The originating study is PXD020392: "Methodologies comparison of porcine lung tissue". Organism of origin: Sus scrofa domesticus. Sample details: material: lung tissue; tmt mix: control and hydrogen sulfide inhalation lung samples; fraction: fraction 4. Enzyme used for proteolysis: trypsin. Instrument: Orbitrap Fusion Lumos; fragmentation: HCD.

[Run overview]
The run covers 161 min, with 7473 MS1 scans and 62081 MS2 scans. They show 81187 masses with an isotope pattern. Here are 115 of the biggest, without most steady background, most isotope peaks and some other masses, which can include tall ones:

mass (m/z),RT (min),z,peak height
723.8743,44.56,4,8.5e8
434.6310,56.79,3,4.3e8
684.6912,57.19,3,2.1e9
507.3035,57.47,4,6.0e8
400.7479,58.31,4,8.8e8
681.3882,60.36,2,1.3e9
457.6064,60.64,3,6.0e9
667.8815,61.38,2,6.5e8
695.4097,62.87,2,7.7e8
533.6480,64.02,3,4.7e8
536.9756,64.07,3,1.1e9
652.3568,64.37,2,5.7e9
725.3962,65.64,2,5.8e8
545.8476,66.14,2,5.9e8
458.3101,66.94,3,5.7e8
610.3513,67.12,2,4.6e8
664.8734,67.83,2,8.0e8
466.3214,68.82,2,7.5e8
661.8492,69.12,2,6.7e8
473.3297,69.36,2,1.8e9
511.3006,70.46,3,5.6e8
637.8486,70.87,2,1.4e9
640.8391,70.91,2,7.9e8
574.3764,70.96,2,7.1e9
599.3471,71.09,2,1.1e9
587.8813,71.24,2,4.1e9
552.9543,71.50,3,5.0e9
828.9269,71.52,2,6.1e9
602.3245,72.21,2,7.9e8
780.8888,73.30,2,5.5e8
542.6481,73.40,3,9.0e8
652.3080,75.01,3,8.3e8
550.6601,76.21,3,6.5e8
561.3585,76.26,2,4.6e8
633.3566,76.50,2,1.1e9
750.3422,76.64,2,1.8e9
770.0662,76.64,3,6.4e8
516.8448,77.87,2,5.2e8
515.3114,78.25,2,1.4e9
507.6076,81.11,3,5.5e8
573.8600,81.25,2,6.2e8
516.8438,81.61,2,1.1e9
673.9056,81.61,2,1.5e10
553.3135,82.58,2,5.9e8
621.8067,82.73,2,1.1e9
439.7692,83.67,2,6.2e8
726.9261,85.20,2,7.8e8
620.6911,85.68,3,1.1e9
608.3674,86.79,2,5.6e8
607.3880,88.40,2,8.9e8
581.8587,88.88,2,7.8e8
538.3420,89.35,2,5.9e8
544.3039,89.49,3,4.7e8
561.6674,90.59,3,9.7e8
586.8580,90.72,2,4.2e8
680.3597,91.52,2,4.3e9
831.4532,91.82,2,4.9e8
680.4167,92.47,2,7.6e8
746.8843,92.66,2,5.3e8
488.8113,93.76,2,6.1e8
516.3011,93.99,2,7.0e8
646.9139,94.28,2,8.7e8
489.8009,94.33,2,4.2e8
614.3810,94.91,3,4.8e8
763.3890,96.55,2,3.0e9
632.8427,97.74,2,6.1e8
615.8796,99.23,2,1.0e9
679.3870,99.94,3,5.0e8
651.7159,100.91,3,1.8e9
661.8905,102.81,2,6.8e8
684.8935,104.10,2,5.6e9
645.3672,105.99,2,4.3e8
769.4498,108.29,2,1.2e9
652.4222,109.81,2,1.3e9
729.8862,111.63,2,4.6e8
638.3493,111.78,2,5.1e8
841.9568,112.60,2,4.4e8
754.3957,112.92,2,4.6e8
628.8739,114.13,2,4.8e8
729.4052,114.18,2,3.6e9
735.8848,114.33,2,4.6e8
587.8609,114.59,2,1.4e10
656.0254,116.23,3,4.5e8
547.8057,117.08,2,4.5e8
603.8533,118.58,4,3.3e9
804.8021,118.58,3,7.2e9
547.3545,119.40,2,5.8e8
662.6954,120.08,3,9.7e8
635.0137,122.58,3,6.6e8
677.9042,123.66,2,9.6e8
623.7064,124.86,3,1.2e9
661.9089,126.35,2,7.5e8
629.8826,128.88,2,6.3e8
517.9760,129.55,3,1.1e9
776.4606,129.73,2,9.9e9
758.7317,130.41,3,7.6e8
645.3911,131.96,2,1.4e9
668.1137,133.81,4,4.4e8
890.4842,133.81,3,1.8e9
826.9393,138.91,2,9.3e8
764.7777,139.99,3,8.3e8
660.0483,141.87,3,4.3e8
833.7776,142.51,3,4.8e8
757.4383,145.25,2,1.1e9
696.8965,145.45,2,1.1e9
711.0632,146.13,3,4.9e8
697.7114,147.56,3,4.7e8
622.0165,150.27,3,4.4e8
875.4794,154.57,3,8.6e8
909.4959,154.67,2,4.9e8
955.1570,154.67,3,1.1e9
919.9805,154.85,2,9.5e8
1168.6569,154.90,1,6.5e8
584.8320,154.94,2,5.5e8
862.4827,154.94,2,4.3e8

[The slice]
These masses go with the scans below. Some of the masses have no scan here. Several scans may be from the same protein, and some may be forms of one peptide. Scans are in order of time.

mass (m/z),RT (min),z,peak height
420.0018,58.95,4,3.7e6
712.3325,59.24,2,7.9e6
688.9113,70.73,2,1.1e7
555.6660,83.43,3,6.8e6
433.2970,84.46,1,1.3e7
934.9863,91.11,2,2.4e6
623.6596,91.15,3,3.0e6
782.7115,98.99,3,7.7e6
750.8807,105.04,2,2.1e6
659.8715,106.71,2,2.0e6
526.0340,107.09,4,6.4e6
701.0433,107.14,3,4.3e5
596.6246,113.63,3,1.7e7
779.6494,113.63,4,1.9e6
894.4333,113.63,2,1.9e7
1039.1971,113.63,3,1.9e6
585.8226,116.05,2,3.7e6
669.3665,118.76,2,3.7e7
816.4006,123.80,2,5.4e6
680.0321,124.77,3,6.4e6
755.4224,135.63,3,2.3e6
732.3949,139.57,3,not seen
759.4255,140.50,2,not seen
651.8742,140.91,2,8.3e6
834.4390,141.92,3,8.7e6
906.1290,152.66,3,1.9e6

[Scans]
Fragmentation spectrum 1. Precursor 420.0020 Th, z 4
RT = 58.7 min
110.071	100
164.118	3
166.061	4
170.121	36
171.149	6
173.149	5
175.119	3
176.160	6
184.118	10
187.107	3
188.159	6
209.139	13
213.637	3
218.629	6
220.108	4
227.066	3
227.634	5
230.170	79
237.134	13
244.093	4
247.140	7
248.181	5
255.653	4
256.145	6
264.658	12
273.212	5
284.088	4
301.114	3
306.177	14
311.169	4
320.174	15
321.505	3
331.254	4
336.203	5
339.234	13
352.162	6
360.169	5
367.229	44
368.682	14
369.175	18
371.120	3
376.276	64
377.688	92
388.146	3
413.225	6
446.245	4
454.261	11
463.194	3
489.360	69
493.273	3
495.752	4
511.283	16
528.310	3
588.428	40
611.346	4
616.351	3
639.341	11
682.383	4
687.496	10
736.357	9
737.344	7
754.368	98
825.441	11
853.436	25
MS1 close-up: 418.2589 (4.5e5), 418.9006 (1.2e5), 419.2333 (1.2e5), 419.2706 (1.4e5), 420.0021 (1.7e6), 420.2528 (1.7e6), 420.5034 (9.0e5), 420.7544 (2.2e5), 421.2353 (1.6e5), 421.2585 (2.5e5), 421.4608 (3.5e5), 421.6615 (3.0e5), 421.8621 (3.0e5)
Suggested sequence: [TMT6plex]-HSGQDVHVVLK[TMT6plex]
Est. probability: 99%
Protein: NSFL1 cofactor p47 (NSFL1C, A0A4X1SK81)
Labelled peaks: 110.07 imm(H), 184.12 b1++, 209.14 int. VH-CO, 218.63 b2-H2O++, 227.63 b2++, 230.17 cleaved tag, 237.13 int. VH, 244.09 int. QD, 247.14 b3-H2O++, 256.15 b3++, 301.11 int. GQD, 311.17 b4-H2O++, 320.17 b4++, 336.20 int. VHV, 339.23 a1, 352.16 int. DVH, 367.23 b1, 368.68 b5-H2O++, 369.18 b5-NH3++, 376.28 y1, 377.69 b5++, 388.15 int. SGQD, 454.26 b2, 489.36 y2, 493.27 b3-H2O, 495.75 b7++, 511.28 b3, 588.43 y3, 611.35 a4, 639.34 b4, 687.50 y4, 736.36 b5-H2O, 737.34 b5-NH3, 754.37 b5, 825.44 a6, 853.44 b6

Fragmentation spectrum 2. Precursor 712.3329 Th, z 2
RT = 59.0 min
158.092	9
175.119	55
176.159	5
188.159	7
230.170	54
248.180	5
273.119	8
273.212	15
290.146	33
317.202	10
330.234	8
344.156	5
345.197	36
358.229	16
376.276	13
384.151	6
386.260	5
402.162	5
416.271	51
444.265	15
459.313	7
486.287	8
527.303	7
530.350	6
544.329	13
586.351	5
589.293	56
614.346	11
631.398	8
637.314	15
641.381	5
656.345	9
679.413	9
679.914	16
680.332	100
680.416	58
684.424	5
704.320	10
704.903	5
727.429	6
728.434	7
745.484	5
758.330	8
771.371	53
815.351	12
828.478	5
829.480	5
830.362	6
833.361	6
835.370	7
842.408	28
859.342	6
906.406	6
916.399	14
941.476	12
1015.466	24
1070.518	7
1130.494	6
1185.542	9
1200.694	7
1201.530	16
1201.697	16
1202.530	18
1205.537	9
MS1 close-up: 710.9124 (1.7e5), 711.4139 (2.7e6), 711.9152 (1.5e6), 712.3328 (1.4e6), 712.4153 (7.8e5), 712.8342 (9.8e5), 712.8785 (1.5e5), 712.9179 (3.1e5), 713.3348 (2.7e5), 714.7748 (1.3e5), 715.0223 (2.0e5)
Suggested sequence: [TMT6plex]-DVM[Oxidation]EDAVEDR
Est. probability: 99%
Protein: Syntaxin-binding protein 1 (A0A480K7E6)
Labelled peaks: 158.09 y1-NH3, 175.12 y1, 230.17 cleaved tag, 273.12 y2-NH3, 290.15 y2, 317.20 a1, 345.20 b1, 402.16 y3-NH3, 416.27 a2, 444.27 b2, 527.30 b3-CH4SO, 589.29 y5, 656.35 b4-CH4SO, 680.33 precursor-CH4SO++, 704.32 y6, 771.37 b5-CH4SO, 815.35 y7-H2O, 833.36 y7, 835.37 b5, 842.41 b6-CH4SO, 906.41 b6, 916.40 y8-CH4SO, 941.48 b7-CH4SO, 1015.47 y9-CH4SO, 1070.52 b8-CH4SO, 1185.54 b9-CH4SO

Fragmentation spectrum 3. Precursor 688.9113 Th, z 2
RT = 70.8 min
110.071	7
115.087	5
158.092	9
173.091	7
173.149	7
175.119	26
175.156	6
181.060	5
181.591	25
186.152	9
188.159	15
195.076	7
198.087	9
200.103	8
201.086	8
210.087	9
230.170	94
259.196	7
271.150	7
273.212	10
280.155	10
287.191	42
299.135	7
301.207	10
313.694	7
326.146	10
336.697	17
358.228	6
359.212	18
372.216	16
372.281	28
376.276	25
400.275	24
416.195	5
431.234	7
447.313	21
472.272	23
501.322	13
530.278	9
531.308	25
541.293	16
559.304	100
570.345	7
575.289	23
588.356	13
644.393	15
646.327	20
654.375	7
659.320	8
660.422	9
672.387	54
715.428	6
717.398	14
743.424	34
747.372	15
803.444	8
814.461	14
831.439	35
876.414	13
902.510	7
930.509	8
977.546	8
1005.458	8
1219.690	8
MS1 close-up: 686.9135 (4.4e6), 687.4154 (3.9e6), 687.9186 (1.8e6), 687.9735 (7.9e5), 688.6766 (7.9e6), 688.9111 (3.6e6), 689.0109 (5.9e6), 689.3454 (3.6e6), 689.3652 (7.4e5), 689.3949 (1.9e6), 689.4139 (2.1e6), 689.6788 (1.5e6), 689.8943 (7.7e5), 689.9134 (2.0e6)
Suggested sequence: [TMT6plex]-GITSENVAK[TMT6plex]
Est. probability: 99%
Protein: Acetyl-CoA acyltransferase 1 (ACAA1, A0A8D1Y621)
Labelled peaks: 230.17 cleaved tag, 259.20 a1, 287.19 b1, 372.28 a2, 376.28 y1, 400.28 b2, 447.31 y2, 501.32 b3, 570.35 b4-H2O, 588.36 b4, 660.42 y4, 717.40 b5, 803.44 a6, 831.44 b6, 902.51 a7, 930.51 b7, 977.55 y7

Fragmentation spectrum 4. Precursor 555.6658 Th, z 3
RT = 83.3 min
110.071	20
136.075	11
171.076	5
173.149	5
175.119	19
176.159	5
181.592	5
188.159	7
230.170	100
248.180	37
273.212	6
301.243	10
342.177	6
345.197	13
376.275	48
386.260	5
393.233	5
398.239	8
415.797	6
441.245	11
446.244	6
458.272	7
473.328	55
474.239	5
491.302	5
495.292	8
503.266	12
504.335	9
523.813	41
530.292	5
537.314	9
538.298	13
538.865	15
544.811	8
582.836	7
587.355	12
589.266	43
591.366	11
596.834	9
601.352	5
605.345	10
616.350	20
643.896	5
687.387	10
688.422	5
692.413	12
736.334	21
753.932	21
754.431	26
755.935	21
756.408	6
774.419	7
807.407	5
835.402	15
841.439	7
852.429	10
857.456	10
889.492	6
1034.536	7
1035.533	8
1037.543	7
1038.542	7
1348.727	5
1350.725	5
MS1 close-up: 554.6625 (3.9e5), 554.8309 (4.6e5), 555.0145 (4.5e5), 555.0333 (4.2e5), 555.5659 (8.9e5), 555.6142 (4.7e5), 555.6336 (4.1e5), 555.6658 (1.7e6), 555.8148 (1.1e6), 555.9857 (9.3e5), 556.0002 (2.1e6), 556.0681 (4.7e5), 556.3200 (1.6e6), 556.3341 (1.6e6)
Suggested sequence: [TMT6plex]-DEDFVK[TMT6plex]PK[TMT6plex]
Est. probability: 99%
Protein: NSFL1 cofactor p47 (NSFL1C, A0A4X1SK81)
Labelled peaks: 230.17 cleaved tag, 345.20 b1, 376.28 y1, 415.80 y3++, 446.24 a2, 473.33 y2, 474.24 b2, 538.87 y5++, 589.27 b3, 596.83 b6++, 736.33 b4, 807.41 a5, 835.40 b5

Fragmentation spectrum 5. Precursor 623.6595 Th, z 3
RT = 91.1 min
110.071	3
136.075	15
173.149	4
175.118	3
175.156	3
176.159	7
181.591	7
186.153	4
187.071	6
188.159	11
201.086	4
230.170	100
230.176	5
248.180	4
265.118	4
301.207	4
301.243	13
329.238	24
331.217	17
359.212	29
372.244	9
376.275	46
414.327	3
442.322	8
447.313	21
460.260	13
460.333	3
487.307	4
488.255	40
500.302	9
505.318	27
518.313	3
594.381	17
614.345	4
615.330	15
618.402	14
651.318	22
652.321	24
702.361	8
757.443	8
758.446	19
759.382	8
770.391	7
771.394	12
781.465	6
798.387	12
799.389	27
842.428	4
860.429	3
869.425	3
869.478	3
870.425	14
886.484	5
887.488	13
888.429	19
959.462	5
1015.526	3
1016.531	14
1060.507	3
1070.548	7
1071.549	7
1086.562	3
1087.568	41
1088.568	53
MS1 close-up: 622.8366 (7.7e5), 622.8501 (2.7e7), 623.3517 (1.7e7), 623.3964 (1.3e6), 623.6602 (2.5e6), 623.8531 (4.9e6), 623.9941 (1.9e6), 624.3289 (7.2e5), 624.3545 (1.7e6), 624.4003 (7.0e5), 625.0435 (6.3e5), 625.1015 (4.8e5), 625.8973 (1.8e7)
Suggested sequence: [TMT6plex]-AAQN[Deamidated]SGEAEYIEK[TMT6plex]
Est. probability: 99%
Protein: Laminin subunit beta-1 (A0A8D1QYF3)
Labelled peaks: 136.08 imm(Y), 230.17 cleaved tag, 301.21 b1, 372.24 b2, 376.28 y1, 487.31 y2-H2O, 500.30 b3, 505.32 y2, 615.33 b4, 618.40 y3, 702.36 b5, 759.38 b6, 781.47 y4, 860.43 a7, 888.43 b7, 959.46 b8

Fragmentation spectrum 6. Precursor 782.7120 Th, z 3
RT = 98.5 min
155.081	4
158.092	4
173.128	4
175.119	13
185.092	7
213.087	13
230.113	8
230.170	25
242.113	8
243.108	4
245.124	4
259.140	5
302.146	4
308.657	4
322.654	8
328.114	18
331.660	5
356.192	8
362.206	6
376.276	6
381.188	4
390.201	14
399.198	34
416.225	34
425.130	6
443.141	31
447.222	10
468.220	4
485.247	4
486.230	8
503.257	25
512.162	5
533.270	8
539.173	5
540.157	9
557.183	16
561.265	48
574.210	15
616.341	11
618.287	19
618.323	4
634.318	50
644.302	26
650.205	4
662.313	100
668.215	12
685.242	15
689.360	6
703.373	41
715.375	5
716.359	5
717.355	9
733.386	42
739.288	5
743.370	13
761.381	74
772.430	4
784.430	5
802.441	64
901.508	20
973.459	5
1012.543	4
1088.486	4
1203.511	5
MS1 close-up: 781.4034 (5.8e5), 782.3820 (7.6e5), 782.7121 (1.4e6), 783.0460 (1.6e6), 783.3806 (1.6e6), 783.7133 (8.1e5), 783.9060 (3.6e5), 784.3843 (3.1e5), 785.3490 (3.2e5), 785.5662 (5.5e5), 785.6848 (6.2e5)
Suggested sequence: [TMT6plex]-C[Carbamidomethyl]GNTVPDDDNQVVSLSPGSR
Est. probability: 99%
Protein: Laminin subunit beta-1 (A0A8D1QYF3)
Labelled peaks: 155.08 int. PG, 158.09 y1-NH3, 175.12 y1, 185.09 int. SP, 213.09 int. PD, 230.17 cleaved tag, 242.11 int. SPG, 243.11 int. NQ, 245.12 y2-NH3, 302.15 y3-NH3, 328.11 int. PDD, 362.21 a1, 390.20 b1, 399.20 y4-NH3, 416.23 y4, 443.14 int. PDDD, 447.22 b2, 485.25 y5-H2O, 486.23 y5-NH3, 503.26 y5, 533.27 a3, 557.18 int. PDDDN, 561.27 b3, 616.34 y6, 634.32 a4, 644.30 b4-H2O, 662.31 b4, 685.24 int. PDDDNQ, 703.37 y7, 733.39 a5, 743.37 b5-H2O, 761.38 b5, 784.43 y8-H2O, 802.44 y8, 901.51 y9, 973.46 b7, 1012.54 y10-NH3, 1088.49 b8, 1203.51 b9

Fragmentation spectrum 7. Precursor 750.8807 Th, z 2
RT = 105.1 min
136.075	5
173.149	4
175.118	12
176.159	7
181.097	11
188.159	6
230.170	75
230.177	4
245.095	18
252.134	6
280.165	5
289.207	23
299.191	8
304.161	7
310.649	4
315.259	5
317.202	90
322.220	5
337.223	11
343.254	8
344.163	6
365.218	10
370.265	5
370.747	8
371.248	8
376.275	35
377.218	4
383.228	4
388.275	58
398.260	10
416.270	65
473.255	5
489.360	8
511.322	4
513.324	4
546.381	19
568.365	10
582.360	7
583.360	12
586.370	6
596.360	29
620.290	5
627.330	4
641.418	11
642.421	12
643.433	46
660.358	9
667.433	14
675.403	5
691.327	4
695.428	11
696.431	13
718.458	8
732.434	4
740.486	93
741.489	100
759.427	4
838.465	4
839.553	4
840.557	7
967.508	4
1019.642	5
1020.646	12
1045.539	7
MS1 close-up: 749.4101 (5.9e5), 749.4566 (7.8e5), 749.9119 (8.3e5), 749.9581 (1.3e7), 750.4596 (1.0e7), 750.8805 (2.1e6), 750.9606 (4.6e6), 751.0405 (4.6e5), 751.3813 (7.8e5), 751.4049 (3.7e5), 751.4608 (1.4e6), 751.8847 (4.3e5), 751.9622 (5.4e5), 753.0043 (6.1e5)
Suggested sequence: [TMT6plex]-LFQGYETEER
Est. probability: 90%
Protein: Male-specific lethal 1 homolog (A0A8D0MX31)
Labelled peaks: 136.08 imm(Y), 175.12 y1, 230.17 cleaved tag, 304.16 y2, 315.26 a1, 343.25 b1, 675.40 b4, 838.47 b5, 967.51 b6
Likely co-fragmented peptide: [TMT6plex]-SVPM[Oxidation]VPPGIK[TMT6plex]/2 at m/z 749.96, with 376.28 y1, 416.27 b2, 489.36 y2, 513.32 b3, 546.38 y3, 643.43 y4, 660.36 b4, 740.49 y5, 759.43 b5, 839.55 y6

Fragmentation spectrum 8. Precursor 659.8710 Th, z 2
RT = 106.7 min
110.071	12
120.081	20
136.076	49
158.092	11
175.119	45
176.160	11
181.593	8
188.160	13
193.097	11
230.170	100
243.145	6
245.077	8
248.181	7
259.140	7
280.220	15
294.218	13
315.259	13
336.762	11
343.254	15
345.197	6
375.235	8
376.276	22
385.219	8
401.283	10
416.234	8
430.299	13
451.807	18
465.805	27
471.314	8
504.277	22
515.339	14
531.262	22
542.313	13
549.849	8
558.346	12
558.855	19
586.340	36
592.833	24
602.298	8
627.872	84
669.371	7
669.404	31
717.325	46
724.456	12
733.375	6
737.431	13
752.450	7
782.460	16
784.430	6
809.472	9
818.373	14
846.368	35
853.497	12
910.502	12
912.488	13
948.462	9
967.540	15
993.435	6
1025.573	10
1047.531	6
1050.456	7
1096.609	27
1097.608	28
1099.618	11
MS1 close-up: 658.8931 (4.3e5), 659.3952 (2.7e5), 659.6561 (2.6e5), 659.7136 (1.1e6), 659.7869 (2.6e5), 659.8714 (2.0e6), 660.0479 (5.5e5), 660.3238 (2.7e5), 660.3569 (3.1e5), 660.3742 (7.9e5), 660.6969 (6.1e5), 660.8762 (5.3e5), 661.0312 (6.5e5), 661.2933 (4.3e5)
Suggested sequence: [TMT6plex]-LQDM[Oxidation]LANLR
Est. probability: 90%
Protein: Striatin (STRN, F1S4P0)
Labelled peaks: 158.09 y1-NH3, 175.12 y1, 230.17 cleaved tag, 315.26 a1, 343.25 b1, 385.22 y3-NH3, 471.31 b2, 558.35 a3, 586.34 b3, 627.87 precursor-CH4SO++, 669.40 y6-CH4SO, 733.38 b4, 782.46 b5-CH4SO, 784.43 y7-CH4SO, 853.50 b6-CH4SO, 912.49 y8-CH4SO, 967.54 b7-CH4SO

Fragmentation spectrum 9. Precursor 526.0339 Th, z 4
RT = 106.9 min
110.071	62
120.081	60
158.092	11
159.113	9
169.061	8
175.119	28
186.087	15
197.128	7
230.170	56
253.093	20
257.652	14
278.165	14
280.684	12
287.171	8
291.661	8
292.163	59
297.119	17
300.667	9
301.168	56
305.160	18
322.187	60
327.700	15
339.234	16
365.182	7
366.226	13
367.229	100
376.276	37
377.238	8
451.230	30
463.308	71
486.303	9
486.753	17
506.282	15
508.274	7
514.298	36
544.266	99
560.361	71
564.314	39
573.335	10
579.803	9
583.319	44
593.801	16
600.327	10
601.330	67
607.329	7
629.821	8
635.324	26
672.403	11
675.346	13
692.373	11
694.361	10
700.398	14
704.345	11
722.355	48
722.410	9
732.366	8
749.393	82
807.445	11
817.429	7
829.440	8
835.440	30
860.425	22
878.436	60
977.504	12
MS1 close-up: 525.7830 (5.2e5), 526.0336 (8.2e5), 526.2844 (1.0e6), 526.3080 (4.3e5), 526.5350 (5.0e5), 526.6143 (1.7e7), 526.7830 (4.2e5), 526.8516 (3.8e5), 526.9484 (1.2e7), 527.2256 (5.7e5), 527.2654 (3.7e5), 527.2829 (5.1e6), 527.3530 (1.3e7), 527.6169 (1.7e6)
Suggested sequence: [TMT6plex]-FEESIHDVAFHPSK[TMT6plex]
Est. probability: 99%
Protein: Striatin (STRN, F1S4P0)
Labelled peaks: 110.07 imm(H), 120.08 imm(F), 230.17 cleaved tag, 280.68 y3++, 376.28 y1, 377.24 b1, 463.31 y2, 486.75 b6++, 506.28 b2, 544.27 b7++, 560.36 y3, 593.80 b8++, 607.33 a3, 635.32 b3, 694.36 a4, 704.35 b4-H2O, 722.36 b4, 807.45 a5, 817.43 b5-H2O, 835.44 b5
Likely co-fragmented peptide: [TMT6plex]-HFSVEGQLEFR/3 at m/z 526.61, with 175.12 y1, 322.19 y2, 451.23 y3, 514.30 b2, 564.31 y4, 601.33 b3, 692.37 y5, 700.40 b4, 749.39 y6, 829.44 b5, 878.44 y7, 977.50 y8

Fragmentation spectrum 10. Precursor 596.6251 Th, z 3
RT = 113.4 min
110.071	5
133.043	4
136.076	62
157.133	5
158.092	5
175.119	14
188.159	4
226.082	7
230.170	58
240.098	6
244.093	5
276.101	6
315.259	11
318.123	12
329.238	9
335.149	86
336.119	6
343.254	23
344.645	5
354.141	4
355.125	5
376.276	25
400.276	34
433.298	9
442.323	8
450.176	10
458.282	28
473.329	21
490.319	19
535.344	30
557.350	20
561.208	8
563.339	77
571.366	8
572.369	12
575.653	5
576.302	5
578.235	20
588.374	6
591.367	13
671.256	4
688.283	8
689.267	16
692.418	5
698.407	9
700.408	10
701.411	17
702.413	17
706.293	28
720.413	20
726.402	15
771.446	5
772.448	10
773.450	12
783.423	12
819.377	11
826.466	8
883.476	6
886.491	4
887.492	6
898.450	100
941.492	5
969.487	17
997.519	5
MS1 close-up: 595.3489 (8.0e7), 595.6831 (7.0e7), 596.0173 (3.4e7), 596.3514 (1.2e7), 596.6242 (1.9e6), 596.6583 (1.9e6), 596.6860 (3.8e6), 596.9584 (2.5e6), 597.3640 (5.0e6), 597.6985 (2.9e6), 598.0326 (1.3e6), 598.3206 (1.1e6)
Suggested sequence: [TMT6plex]-LGYYGDALQQDC[Carbamidomethyl]R
Est. probability: 99%
Protein: Laminin subunit beta-1 (A0A8D1QYF3)
Labelled peaks: 133.04 imm(C(cam)), 136.08 imm(Y), 158.09 y1-NH3, 175.12 y1, 230.17 cleaved tag, 244.09 int. QD, 315.26 a1, 318.12 y2-NH3, 335.15 y2, 336.12 int. YGD, 343.25 b1, 344.65 y5-H2O++, 400.28 b2, 450.18 y3, 535.34 a3, 561.21 y4-NH3, 563.34 b3, 578.24 y4, 688.28 y5-H2O, 689.27 y5-NH3, 698.41 a4, 706.29 y5, 726.40 b4, 783.42 b5, 819.38 y6, 898.45 b6, 941.49 a7, 969.49 b7

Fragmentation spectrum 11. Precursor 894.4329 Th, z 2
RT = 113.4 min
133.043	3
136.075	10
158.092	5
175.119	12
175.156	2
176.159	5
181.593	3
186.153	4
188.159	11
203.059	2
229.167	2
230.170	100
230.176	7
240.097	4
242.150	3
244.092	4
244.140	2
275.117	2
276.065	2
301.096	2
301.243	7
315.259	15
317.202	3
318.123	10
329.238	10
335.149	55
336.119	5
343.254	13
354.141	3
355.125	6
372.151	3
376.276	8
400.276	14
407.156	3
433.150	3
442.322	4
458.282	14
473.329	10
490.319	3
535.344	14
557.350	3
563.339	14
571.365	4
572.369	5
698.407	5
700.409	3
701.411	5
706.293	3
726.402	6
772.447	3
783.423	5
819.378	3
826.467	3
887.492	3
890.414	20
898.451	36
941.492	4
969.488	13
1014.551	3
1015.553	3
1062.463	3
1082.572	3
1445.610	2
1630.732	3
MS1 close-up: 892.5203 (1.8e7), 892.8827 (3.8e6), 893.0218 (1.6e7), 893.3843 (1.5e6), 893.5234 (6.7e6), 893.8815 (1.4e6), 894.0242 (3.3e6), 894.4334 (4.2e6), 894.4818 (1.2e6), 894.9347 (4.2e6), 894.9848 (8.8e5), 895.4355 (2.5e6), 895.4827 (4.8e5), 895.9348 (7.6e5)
The same neutral mass as scan 10, in a different charge state and at about the same time. Recurring here: scan 10's b4, b5, b6, b7, y1, y2, y5 and y6.
Suggested sequence: [TMT6plex]-LGYYGDALQQDC[Carbamidomethyl]R
Est. probability: 99%
Protein: Laminin subunit beta-1 (A0A8D1QYF3)
Labelled peaks: 133.04 imm(C(cam)), 136.08 imm(Y), 158.09 y1-NH3, 175.12 y1, 230.17 cleaved tag, 242.15 int. LQ, 244.09 int. QD, 276.07 int. DC[Carbamidomethyl], 315.26 a1, 318.12 y2-NH3, 335.15 y2, 336.12 int. YGD, 343.25 b1, 372.15 int. QQD, 400.28 b2, 407.16 int. YGDA, 433.15 y3-NH3, 535.34 a3, 563.34 b3, 698.41 a4, 706.29 y5, 726.40 b4, 783.42 b5, 819.38 y6, 890.41 y7, 898.45 b6, 941.49 a7, 969.49 b7, 1062.46 y9, 1082.57 b8, 1445.61 y12

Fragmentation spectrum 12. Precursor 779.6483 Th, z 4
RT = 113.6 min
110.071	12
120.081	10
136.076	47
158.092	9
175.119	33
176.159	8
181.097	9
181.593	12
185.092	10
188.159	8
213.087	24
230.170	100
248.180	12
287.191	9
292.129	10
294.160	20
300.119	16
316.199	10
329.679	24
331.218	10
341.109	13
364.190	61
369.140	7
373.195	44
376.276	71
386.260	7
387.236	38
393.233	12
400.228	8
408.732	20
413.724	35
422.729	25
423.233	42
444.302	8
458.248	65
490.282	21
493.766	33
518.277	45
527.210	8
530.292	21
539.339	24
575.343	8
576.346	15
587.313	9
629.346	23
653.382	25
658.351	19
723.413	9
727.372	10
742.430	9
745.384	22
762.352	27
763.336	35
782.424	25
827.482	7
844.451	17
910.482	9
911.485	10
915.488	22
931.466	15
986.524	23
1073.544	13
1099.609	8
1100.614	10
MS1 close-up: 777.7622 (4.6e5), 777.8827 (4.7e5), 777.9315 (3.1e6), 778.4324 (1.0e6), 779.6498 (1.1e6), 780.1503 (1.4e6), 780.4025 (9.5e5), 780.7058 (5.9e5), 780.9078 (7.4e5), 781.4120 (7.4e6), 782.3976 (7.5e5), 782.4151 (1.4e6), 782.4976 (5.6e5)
Suggested sequence: [TMT6plex]-YHGASVAALGTQPDSSSAIYQENYK[TMT6plex]
Est. probability: 99%
Protein: Methylcrotonoyl-CoA carboxylase beta chain, mitochondrial (MCCC2, A0A0B8S051)
Labelled peaks: 110.07 imm(H), 136.08 imm(Y), 185.09 int. PD-CO, 213.09 int. PD, 230.17 cleaved tag, 292.13 int. YQ, 294.16 b3++, 300.12 int. PDS, 329.68 b4++, 364.19 b5-H2O++, 373.20 b5++, 376.28 y1, 393.23 b1, 413.72 b6-H2O++, 422.73 b6++, 458.25 b7++, 493.77 b8++, 530.29 b2, 539.34 y2, 587.31 b3, 629.35 b11++, 653.38 y3, 658.35 b4, 727.37 b5-H2O, 745.38 b5, 782.42 y4, 844.45 b6, 910.48 y5, 911.49 y5 M+1, 915.49 b7, 986.52 b8, 1073.54 y6, 1099.61 b9, 1100.61 b9 M+1

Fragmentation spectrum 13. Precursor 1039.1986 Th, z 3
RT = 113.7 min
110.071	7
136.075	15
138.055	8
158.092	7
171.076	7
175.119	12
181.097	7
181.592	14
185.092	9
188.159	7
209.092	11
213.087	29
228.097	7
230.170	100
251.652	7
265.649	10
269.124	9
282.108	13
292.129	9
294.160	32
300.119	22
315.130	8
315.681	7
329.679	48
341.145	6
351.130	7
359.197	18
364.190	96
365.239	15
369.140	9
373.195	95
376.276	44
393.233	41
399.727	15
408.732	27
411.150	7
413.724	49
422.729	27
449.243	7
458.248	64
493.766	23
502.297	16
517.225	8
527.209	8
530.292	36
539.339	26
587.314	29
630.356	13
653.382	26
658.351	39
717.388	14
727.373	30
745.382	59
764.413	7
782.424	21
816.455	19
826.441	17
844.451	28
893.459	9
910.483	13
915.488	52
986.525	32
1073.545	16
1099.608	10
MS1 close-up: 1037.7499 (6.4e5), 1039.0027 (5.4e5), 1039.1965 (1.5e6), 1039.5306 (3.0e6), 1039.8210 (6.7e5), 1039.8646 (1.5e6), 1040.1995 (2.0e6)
The same neutral mass as scan 12, in a different charge state and at about the same time. Shared peaks include scan 12's b8++, b9, y1, y2, y3, y4, y5 and y6.
Suggested sequence: [TMT6plex]-YHGASVAALGTQPDSSSAIYQENYK[TMT6plex]
Est. probability: 99%
Protein: Methylcrotonoyl-CoA carboxylase beta chain, mitochondrial (MCCC2, A0A0B8S051)
Labelled peaks: 110.07 imm(H), 136.08 imm(Y), 185.09 int. PD-CO, 213.09 int. PD, 230.17 cleaved tag, 265.65 b2++, 282.11 int. PDS-H2O, 292.13 int. YQ, 294.16 b3++, 300.12 int. PDS, 329.68 b4++, 341.15 int. QPD, 364.19 b5-H2O++, 365.24 a1, 373.20 b5++, 376.28 y1, 393.23 b1, 413.72 b6-H2O++, 422.73 b6++, 449.24 b7-H2O++, 458.25 b7++, 493.77 b8++, 502.30 a2, 530.29 b2, 539.34 y2, 587.31 b3, 630.36 a4, 653.38 y3, 658.35 b4, 717.39 a5, 727.37 b5-H2O, 745.38 b5, 764.41 y4-H2O, 782.42 y4, 816.46 a6, 826.44 b6-H2O, 844.45 b6, 893.46 y5-NH3, 910.48 y5, 915.49 b7, 986.53 b8, 1073.55 y6, 1099.61 b9

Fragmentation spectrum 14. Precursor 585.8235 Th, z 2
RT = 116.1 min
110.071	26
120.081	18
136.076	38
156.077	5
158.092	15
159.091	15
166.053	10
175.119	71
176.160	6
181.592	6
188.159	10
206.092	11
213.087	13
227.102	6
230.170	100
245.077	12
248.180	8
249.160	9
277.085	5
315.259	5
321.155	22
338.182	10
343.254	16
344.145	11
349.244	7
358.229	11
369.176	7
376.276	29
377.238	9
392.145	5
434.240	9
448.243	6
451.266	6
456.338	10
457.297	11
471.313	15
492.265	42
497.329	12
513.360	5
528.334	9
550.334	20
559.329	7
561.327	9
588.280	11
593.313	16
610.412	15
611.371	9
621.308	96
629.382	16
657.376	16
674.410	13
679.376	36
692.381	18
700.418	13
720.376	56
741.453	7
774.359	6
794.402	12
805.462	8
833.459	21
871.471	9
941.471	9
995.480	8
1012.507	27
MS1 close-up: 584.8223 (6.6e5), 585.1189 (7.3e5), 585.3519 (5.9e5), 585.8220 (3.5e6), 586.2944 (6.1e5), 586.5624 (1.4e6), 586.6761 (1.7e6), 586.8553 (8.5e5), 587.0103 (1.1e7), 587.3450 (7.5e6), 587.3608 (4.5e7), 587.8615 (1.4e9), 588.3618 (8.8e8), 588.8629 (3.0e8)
Suggested sequence: [TMT6plex]-FDEVLYR
Est. probability: 99%
Protein: Probable arginine--tRNA ligase, mitochondrial (RARS2, A0A4X1VEG5)
Labelled peaks: 120.08 imm(F), 136.08 imm(Y), 158.09 y1-NH3, 175.12 y1, 230.17 cleaved tag, 245.08 int. DE, 321.16 y2-NH3, 338.18 y2, 344.15 int. DEV, 349.24 a1, 377.24 b1, 434.24 y3-NH3, 451.27 y3, 492.27 b2, 550.33 y4, 593.31 a3, 621.31 b3, 679.38 y5, 692.38 a4, 720.38 b4, 794.40 y6, 805.46 a5, 833.46 b5

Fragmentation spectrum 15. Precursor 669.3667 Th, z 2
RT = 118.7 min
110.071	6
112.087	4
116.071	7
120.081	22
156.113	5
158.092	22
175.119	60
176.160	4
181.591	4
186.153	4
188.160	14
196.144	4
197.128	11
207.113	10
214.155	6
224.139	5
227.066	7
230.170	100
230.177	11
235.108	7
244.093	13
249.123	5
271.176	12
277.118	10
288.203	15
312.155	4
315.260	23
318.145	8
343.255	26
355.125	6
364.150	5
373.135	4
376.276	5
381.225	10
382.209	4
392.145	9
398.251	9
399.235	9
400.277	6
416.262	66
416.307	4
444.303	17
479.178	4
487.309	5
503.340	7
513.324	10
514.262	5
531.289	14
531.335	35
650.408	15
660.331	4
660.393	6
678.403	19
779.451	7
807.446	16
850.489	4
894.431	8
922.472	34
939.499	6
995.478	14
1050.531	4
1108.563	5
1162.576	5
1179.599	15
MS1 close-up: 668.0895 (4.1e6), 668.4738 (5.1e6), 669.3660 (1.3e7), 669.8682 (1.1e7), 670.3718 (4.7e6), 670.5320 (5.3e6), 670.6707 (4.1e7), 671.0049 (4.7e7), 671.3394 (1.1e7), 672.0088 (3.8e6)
Suggested sequence: [TMT6plex]-LTSFEDQLR
Est. probability: 99%
Protein: 2'-5'-oligoadenylate synthase 1 (OAS1, Q29599)
Labelled peaks: 112.09 imm(R-NH3), 120.08 imm(F), 158.09 y1-NH3, 175.12 y1, 207.11 int. SF-CO, 230.17 cleaved tag, 235.11 int. SF, 244.09 int. DQ, 249.12 int. FE-CO, 271.18 y2-NH3, 277.12 int. FE, 288.20 y2, 315.26 a1, 343.26 b1, 355.13 int. EDQ-H2O, 364.15 int. SFE, 373.14 int. EDQ, 392.15 int. FED, 398.25 y3-H2O, 399.24 y3-NH3, 416.26 y3, 416.31 a2, 444.30 b2, 479.18 int. SFED, 503.34 a3, 513.32 b3-H2O, 514.26 y4-NH3, 531.29 y4, 531.34 b3, 650.41 a4, 660.33 y5, 660.39 b4-H2O, 678.40 b4, 779.45 a5, 807.45 b5, 894.43 y7, 922.47 b6, 995.48 y8, 1050.53 b7

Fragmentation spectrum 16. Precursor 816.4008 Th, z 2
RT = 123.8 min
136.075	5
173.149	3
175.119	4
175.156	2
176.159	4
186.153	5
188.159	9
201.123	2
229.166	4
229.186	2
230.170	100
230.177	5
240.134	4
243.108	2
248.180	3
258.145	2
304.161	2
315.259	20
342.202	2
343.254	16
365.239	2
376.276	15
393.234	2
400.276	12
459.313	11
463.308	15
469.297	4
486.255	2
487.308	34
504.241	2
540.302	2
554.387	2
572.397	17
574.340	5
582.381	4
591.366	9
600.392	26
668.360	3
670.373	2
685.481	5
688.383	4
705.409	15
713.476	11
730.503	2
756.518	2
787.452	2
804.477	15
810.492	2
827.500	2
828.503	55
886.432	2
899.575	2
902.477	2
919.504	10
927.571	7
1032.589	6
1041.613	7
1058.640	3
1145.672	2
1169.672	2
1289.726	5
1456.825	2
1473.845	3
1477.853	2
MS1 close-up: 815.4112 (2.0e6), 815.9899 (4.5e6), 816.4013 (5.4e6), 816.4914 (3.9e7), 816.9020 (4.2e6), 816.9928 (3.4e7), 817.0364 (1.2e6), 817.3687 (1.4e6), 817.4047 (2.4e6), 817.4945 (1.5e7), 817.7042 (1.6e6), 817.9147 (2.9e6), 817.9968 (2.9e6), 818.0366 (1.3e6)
Suggested sequence: [TMT6plex]-YFQMSLEAEER
Est. probability: 90%
Protein: Laminin subunit beta-1 (A0A8D1QYF3)
Labelled peaks: 136.08 imm(Y), 175.12 y1, 230.17 cleaved tag, 304.16 y2, 365.24 a1, 393.23 b1, 504.24 y4, 540.30 b2, 668.36 b3, 886.43 b5
Likely co-fragmented peptide: [TMT6plex]-IGSLIDVNQSK[TMT6plex]/2 at m/z 816.49, with 376.28 y1, 400.28 b2, 463.31 y2, 487.31 b3, 591.37 y3, 600.39 b4, 705.41 y4, 713.48 b5, 804.48 y5, 828.50 b6, 919.50 y6, 927.57 b7, 1032.59 y7, 1041.61 b8, 1145.67 y8, 1169.67 b9, 1289.73 y10

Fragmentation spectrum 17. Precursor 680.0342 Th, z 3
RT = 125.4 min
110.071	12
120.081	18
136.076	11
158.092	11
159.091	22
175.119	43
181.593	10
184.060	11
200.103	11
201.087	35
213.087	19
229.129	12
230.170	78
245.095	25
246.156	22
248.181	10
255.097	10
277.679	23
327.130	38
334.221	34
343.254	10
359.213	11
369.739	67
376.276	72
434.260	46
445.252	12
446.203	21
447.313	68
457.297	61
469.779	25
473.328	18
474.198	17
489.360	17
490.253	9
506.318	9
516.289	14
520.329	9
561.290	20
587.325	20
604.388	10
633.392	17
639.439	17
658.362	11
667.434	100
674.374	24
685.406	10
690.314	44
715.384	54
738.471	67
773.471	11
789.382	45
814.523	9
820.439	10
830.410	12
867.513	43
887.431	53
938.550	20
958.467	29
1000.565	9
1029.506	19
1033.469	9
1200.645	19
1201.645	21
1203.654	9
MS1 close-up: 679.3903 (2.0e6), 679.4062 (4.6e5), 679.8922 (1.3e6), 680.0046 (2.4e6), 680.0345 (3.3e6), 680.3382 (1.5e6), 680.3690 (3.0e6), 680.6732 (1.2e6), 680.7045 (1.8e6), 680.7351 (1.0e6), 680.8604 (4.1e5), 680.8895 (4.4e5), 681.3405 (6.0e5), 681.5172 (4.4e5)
Suggested sequence: [TMT6plex]-GLGPLAEAAAAGDGAAAAGAAR
Est. probability: 99%
Protein: Striatin (STRN, F1S4P0)
Labelled peaks: 158.09 y1-NH3, 175.12 y1, 200.10 int. AAG, 229.13 y2-NH3, 230.17 cleaved tag, 246.16 y2, 445.25 y5, 457.30 b3, 516.29 y6, 587.33 y7, 639.44 a5, 658.36 y8, 667.43 b5, 715.38 y9, 738.47 b6, 830.41 y10, 867.51 b7, 887.43 y11, 938.55 b8, 958.47 y12, 1029.51 y13

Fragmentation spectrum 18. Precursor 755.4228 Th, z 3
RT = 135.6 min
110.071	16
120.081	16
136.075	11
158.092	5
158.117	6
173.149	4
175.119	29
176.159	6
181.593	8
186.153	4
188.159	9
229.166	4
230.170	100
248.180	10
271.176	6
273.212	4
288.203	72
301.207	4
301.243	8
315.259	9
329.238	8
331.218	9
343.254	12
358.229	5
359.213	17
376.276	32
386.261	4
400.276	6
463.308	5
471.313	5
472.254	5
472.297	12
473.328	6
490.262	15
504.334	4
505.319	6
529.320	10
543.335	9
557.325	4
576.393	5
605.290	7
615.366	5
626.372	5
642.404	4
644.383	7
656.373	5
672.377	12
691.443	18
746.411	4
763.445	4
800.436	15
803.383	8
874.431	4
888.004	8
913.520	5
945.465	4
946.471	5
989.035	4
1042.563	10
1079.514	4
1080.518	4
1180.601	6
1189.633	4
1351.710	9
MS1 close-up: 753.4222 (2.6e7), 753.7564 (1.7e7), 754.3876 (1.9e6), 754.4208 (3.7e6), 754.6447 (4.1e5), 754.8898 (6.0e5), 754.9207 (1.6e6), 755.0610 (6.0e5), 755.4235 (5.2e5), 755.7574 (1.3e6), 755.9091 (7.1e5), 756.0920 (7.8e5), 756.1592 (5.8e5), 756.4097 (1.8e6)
Suggested sequence: [TMT6plex]-ELAEQLEFIK[TMT6plex]N[Deamidated]SDIR
Est. probability: 99%
Protein: Laminin subunit beta-1 (A0A8D1QYF3)
Labelled peaks: 120.08 imm(F), 158.09 y1-NH3, 175.12 y1, 230.17 cleaved tag, 271.18 y2-NH3, 288.20 y2, 331.22 a1, 359.21 b1, 472.25 y4-H2O, 472.30 b2, 490.26 y4, 529.32 y7-H2O++, 543.34 b3, 605.29 y5, 644.38 a4, 672.38 b4, 800.44 b5, 888.00 b11++, 913.52 b6, 989.04 b13++, 1042.56 b7, 1189.63 b8

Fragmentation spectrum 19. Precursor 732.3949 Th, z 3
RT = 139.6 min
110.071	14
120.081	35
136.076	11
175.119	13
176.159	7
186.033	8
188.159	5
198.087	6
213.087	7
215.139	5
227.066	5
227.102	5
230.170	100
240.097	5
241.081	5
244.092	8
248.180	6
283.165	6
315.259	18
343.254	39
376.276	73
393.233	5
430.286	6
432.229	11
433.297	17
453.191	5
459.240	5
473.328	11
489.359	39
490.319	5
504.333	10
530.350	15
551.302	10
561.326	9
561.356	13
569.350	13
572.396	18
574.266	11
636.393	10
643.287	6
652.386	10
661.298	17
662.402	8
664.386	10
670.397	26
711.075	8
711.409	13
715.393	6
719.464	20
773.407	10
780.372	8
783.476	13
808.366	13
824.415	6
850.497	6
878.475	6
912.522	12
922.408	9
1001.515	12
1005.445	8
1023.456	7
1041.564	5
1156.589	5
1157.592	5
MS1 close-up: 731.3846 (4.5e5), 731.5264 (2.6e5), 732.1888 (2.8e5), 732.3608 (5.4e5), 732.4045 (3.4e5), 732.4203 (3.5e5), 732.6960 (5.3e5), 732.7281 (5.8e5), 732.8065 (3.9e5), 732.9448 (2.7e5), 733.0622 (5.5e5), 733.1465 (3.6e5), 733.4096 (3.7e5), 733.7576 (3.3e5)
Suggested sequence: [TMT6plex]-IPETLEEDQQFM[Oxidation]LK[TMT6plex]
Est. probability: 99%
Protein: Translocation protein SEC63 homolog (A0A8D0TDZ7)
Labelled peaks: 120.08 imm(F), 230.17 cleaved tag, 315.26 a1, 343.25 b1, 376.28 y1, 489.36 y2, 569.35 b3, 572.40 y3-CH4SO, 636.39 y3, 652.39 b4-H2O, 670.40 b4, 719.46 y4-CH4SO, 783.48 b5, 912.52 b6, 1041.56 b7, 1156.59 b8, 1157.59 b8 M+1

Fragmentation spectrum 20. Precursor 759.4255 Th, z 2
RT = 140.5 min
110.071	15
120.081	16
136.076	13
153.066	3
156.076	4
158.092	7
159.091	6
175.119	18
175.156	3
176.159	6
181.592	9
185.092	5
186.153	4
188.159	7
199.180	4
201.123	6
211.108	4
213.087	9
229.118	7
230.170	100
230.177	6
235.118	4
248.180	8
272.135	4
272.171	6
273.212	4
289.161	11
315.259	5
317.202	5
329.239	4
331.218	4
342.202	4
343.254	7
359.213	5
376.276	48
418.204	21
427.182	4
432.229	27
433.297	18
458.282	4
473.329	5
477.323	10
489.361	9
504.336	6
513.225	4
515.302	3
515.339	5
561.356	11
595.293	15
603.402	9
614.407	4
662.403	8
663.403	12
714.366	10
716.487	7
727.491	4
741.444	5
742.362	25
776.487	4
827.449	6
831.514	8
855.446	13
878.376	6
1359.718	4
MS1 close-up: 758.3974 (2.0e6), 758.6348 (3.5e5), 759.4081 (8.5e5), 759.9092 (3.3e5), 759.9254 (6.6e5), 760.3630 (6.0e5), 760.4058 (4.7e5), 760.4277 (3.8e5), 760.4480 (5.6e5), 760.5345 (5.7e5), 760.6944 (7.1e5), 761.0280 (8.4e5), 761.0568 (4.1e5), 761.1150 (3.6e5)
Suggested sequence: [TMT6plex]-SDYFLWTK[TMT6plex]
Est. probability: 99%
Protein: DENN domain containing 4A (DENND4A, A0A8D0X9B1)
Labelled peaks: 120.08 imm(F), 136.08 imm(Y), 159.09 imm(W), 230.17 cleaved tag, 317.20 b1, 376.28 y1, 432.23 b2, 477.32 y2, 595.29 b3, 663.40 y3, 714.37 a4, 742.36 b4, 776.49 y4, 827.45 a5, 855.45 b5

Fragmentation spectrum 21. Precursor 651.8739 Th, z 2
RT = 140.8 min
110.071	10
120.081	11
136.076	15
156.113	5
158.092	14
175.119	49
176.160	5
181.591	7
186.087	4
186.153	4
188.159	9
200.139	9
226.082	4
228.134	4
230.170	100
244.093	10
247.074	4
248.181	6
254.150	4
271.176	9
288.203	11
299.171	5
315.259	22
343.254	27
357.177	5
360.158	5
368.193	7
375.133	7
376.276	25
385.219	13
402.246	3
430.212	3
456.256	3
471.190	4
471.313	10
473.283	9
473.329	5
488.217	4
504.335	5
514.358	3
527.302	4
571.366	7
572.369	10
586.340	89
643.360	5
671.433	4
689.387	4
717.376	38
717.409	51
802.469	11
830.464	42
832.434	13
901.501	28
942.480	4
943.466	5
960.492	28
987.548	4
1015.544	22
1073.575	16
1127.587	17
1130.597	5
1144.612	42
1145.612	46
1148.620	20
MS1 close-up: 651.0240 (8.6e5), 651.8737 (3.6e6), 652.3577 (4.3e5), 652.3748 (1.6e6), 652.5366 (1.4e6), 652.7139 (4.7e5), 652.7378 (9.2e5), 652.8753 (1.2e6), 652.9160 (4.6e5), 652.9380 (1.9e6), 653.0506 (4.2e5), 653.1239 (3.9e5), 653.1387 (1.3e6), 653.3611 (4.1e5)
Against scan 8, the neutral mass is about 15.99 Da lighter. Recurring here: scan 8's b1, b2, b3 and y1. Shifted by that mass: scan 8's b4 to 717.38.
Suggested sequence: [TMT6plex]-LQDMLANLR
Est. probability: 99%
Protein: Striatin (STRN, F1S4P0)
Labelled peaks: 158.09 y1-NH3, 175.12 y1, 186.09 int. AN, 200.14 int. NL-CO, 228.13 int. NL, 230.17 cleaved tag, 244.09 int. QD, 247.07 int. DM, 271.18 y2-NH3, 288.20 y2, 299.17 int. LAN, 315.26 a1, 343.25 b1, 360.16 int. DML, 375.13 int. QDM, 385.22 y3-NH3, 402.25 y3, 430.21 int. MLAN, 456.26 y4-NH3, 471.31 b2, 473.28 y4, 488.22 int. QDML, 586.34 b3, 643.36 precursor-NH3++, 689.39 a4, 717.38 b4, 717.41 y6, 802.47 a5, 830.46 b5, 832.43 y7, 901.50 b6, 942.48 y8-H2O, 943.47 y8-NH3, 960.49 y8, 987.55 a7, 1015.54 b7

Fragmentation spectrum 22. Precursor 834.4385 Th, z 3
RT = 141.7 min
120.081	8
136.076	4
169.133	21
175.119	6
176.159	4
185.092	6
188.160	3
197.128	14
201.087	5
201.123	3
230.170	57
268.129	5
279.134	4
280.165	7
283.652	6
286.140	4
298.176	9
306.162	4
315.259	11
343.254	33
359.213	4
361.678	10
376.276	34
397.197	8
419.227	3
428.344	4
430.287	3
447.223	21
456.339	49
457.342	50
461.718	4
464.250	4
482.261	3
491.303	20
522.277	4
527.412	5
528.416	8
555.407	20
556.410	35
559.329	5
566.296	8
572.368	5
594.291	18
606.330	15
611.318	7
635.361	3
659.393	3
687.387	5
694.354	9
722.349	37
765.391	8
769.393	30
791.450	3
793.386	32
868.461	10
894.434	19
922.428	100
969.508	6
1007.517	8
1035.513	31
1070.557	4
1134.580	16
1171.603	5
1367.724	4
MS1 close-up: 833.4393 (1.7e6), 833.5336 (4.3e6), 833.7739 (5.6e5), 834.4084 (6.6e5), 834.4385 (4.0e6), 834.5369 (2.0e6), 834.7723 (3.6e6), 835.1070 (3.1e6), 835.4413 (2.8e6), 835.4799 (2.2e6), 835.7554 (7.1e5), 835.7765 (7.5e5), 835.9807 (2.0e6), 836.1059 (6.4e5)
Suggested sequence: [TMT6plex]-GC[Carbamidomethyl]FQAEIVPVTTTVYDDK[TMT6plex]
Est. probability: 99%
Protein: Acetyl-CoA acyltransferase 1 (ACAA1, A0A8D1Y621)
Labelled peaks: 120.08 imm(F), 136.08 imm(Y), 169.13 int. VP-CO, 197.13 int. VP, 201.09 int. AE, 201.12 int. VT, 230.17 cleaved tag, 280.17 int. PVT-H2O, 298.18 int. PVT, 376.28 y1, 419.23 a2, 447.22 b2, 491.30 y2, 566.30 a3, 594.29 b3, 606.33 y3, 694.35 a4, 722.35 b4, 765.39 a5, 769.39 y4, 793.39 b5, 868.46 y5, 894.43 a6, 922.43 b6, 969.51 y6, 1007.52 a7, 1035.51 b7, 1070.56 y7, 1134.58 b8, 1171.60 y8, 1367.72 y10

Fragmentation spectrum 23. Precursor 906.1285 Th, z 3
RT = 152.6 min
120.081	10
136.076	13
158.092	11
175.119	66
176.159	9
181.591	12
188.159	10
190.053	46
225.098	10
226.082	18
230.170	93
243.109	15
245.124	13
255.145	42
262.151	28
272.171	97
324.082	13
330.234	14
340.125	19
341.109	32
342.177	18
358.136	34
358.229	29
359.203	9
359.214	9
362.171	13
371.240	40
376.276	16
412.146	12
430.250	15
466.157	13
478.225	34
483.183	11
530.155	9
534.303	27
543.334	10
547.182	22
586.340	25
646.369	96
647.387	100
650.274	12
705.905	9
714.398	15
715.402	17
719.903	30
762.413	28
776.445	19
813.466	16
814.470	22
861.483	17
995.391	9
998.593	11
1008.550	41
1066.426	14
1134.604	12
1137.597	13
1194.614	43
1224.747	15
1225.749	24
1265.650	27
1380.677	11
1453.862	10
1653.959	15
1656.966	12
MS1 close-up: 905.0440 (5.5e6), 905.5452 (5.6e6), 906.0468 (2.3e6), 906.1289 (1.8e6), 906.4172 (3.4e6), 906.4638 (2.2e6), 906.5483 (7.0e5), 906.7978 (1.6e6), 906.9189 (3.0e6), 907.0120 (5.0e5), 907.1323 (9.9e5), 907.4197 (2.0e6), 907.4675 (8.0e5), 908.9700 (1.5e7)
Suggested sequence: [TMT6plex]-EALK[TMT6plex]EFDFLVASEEGDSESR
Est. probability: 99%
Protein: Striatin (STRN, F1S4P0)
Labelled peaks: 120.08 imm(F), 158.09 y1-NH3, 175.12 y1, 230.17 cleaved tag, 245.12 y2-NH3, 262.15 y2, 359.21 b1, 430.25 b2, 478.23 y4, 543.33 b3, 646.37 b7++, 650.27 y6, 719.90 b8++, 776.45 b9++, 995.39 y9, 1066.43 y10
Likely co-fragmented peptide: [TMT6plex]-QLDQVIAINLLPSR/2 at m/z 905.04, with 359.20 y3, 586.34 b3, 714.40 b4, 813.47 b5

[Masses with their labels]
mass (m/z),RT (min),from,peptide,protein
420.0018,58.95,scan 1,[TMT6plex]-HSGQDVHVVLK[TMT6plex],NSFL1C
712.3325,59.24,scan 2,[TMT6plex]-DVM[Oxidation]EDAVEDR,Syntaxin-binding protein 1 (A0A480K7E6)
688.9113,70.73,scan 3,[TMT6plex]-GITSENVAK[TMT6plex],ACAA1
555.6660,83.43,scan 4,[TMT6plex]-DEDFVK[TMT6plex]PK[TMT6plex],NSFL1C
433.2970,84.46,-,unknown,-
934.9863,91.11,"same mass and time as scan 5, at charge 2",[TMT6plex]-AAQN[Deamidated]SGEAEYIEK[TMT6plex],Laminin subunit beta-1 (A0A8D1QYF3)
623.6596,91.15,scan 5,[TMT6plex]-AAQN[Deamidated]SGEAEYIEK[TMT6plex],Laminin subunit beta-1 (A0A8D1QYF3)
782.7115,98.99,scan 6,[TMT6plex]-C[Carbamidomethyl]GNTVPDDDNQVVSLSPGSR,Laminin subunit beta-1 (A0A8D1QYF3)
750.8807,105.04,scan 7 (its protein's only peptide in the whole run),[TMT6plex]-LFQGYETEER,Male-specific lethal 1 homolog (A0A8D0MX31) (rests on one peptide)
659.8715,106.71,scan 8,[TMT6plex]-LQDM[Oxidation]LANLR,STRN
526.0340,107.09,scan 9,[TMT6plex]-FEESIHDVAFHPSK[TMT6plex],STRN
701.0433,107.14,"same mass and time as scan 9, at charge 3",[TMT6plex]-FEESIHDVAFHPSK[TMT6plex],STRN
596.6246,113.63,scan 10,[TMT6plex]-LGYYGDALQQDC[Carbamidomethyl]R,Laminin subunit beta-1 (A0A8D1QYF3)
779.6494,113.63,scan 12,[TMT6plex]-YHGASVAALGTQPDSSSAIYQENYK[TMT6plex],MCCC2
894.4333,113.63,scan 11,[TMT6plex]-LGYYGDALQQDC[Carbamidomethyl]R,Laminin subunit beta-1 (A0A8D1QYF3)
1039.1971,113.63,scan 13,[TMT6plex]-YHGASVAALGTQPDSSSAIYQENYK[TMT6plex],MCCC2
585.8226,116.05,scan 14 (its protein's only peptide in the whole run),[TMT6plex]-FDEVLYR,RARS2 (rests on one peptide)
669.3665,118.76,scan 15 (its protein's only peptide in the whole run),[TMT6plex]-LTSFEDQLR,OAS1 (rests on one peptide)
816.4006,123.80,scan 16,[TMT6plex]-YFQMSLEAEER,Laminin subunit beta-1 (A0A8D1QYF3)
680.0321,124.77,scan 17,[TMT6plex]-GLGPLAEAAAAGDGAAAAGAAR,STRN
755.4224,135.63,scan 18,[TMT6plex]-ELAEQLEFIK[TMT6plex]N[Deamidated]SDIR,Laminin subunit beta-1 (A0A8D1QYF3)
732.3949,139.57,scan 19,[TMT6plex]-IPETLEEDQQFM[Oxidation]LK[TMT6plex],Translocation protein SEC63 homolog (A0A8D0TDZ7)
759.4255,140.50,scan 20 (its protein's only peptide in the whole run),[TMT6plex]-SDYFLWTK[TMT6plex],DENND4A (rests on one peptide)
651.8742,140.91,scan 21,[TMT6plex]-LQDMLANLR,STRN
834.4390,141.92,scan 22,[TMT6plex]-GC[Carbamidomethyl]FQAEIVPVTTTVYDDK[TMT6plex],ACAA1
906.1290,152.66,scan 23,[TMT6plex]-EALK[TMT6plex]EFDFLVASEEGDSESR,STRN

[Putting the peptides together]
- Scans 1 and 4: 2 peptides of NSFL1 cofactor p47 (NSFL1C, A0A4X1SK81). These scans cover residues 177-187 and 242-249 of its 372 residues.
- Scans 3 and 22: 2 peptides of Acetyl-CoA acyltransferase 1 (ACAA1, A0A8D1Y621). These scans cover residues 184-192 and 219-236 of its 432 residues.
- Scans 5, 6, 10, 11, 16 and 18: 5 peptides of Laminin subunit beta-1 (A0A8D1QYF3). These scans cover residues 737-756, 1108-1120, 1395-1409, 1418-1428 and 1756-1768 of its 1848 residues.
- Scans 8, 9, 17, 21 and 23: 4 peptides of Striatin (STRN, F1S4P0). These scans cover residues 23-44, 283-302, 383-391 and 780-793 of its 809 residues.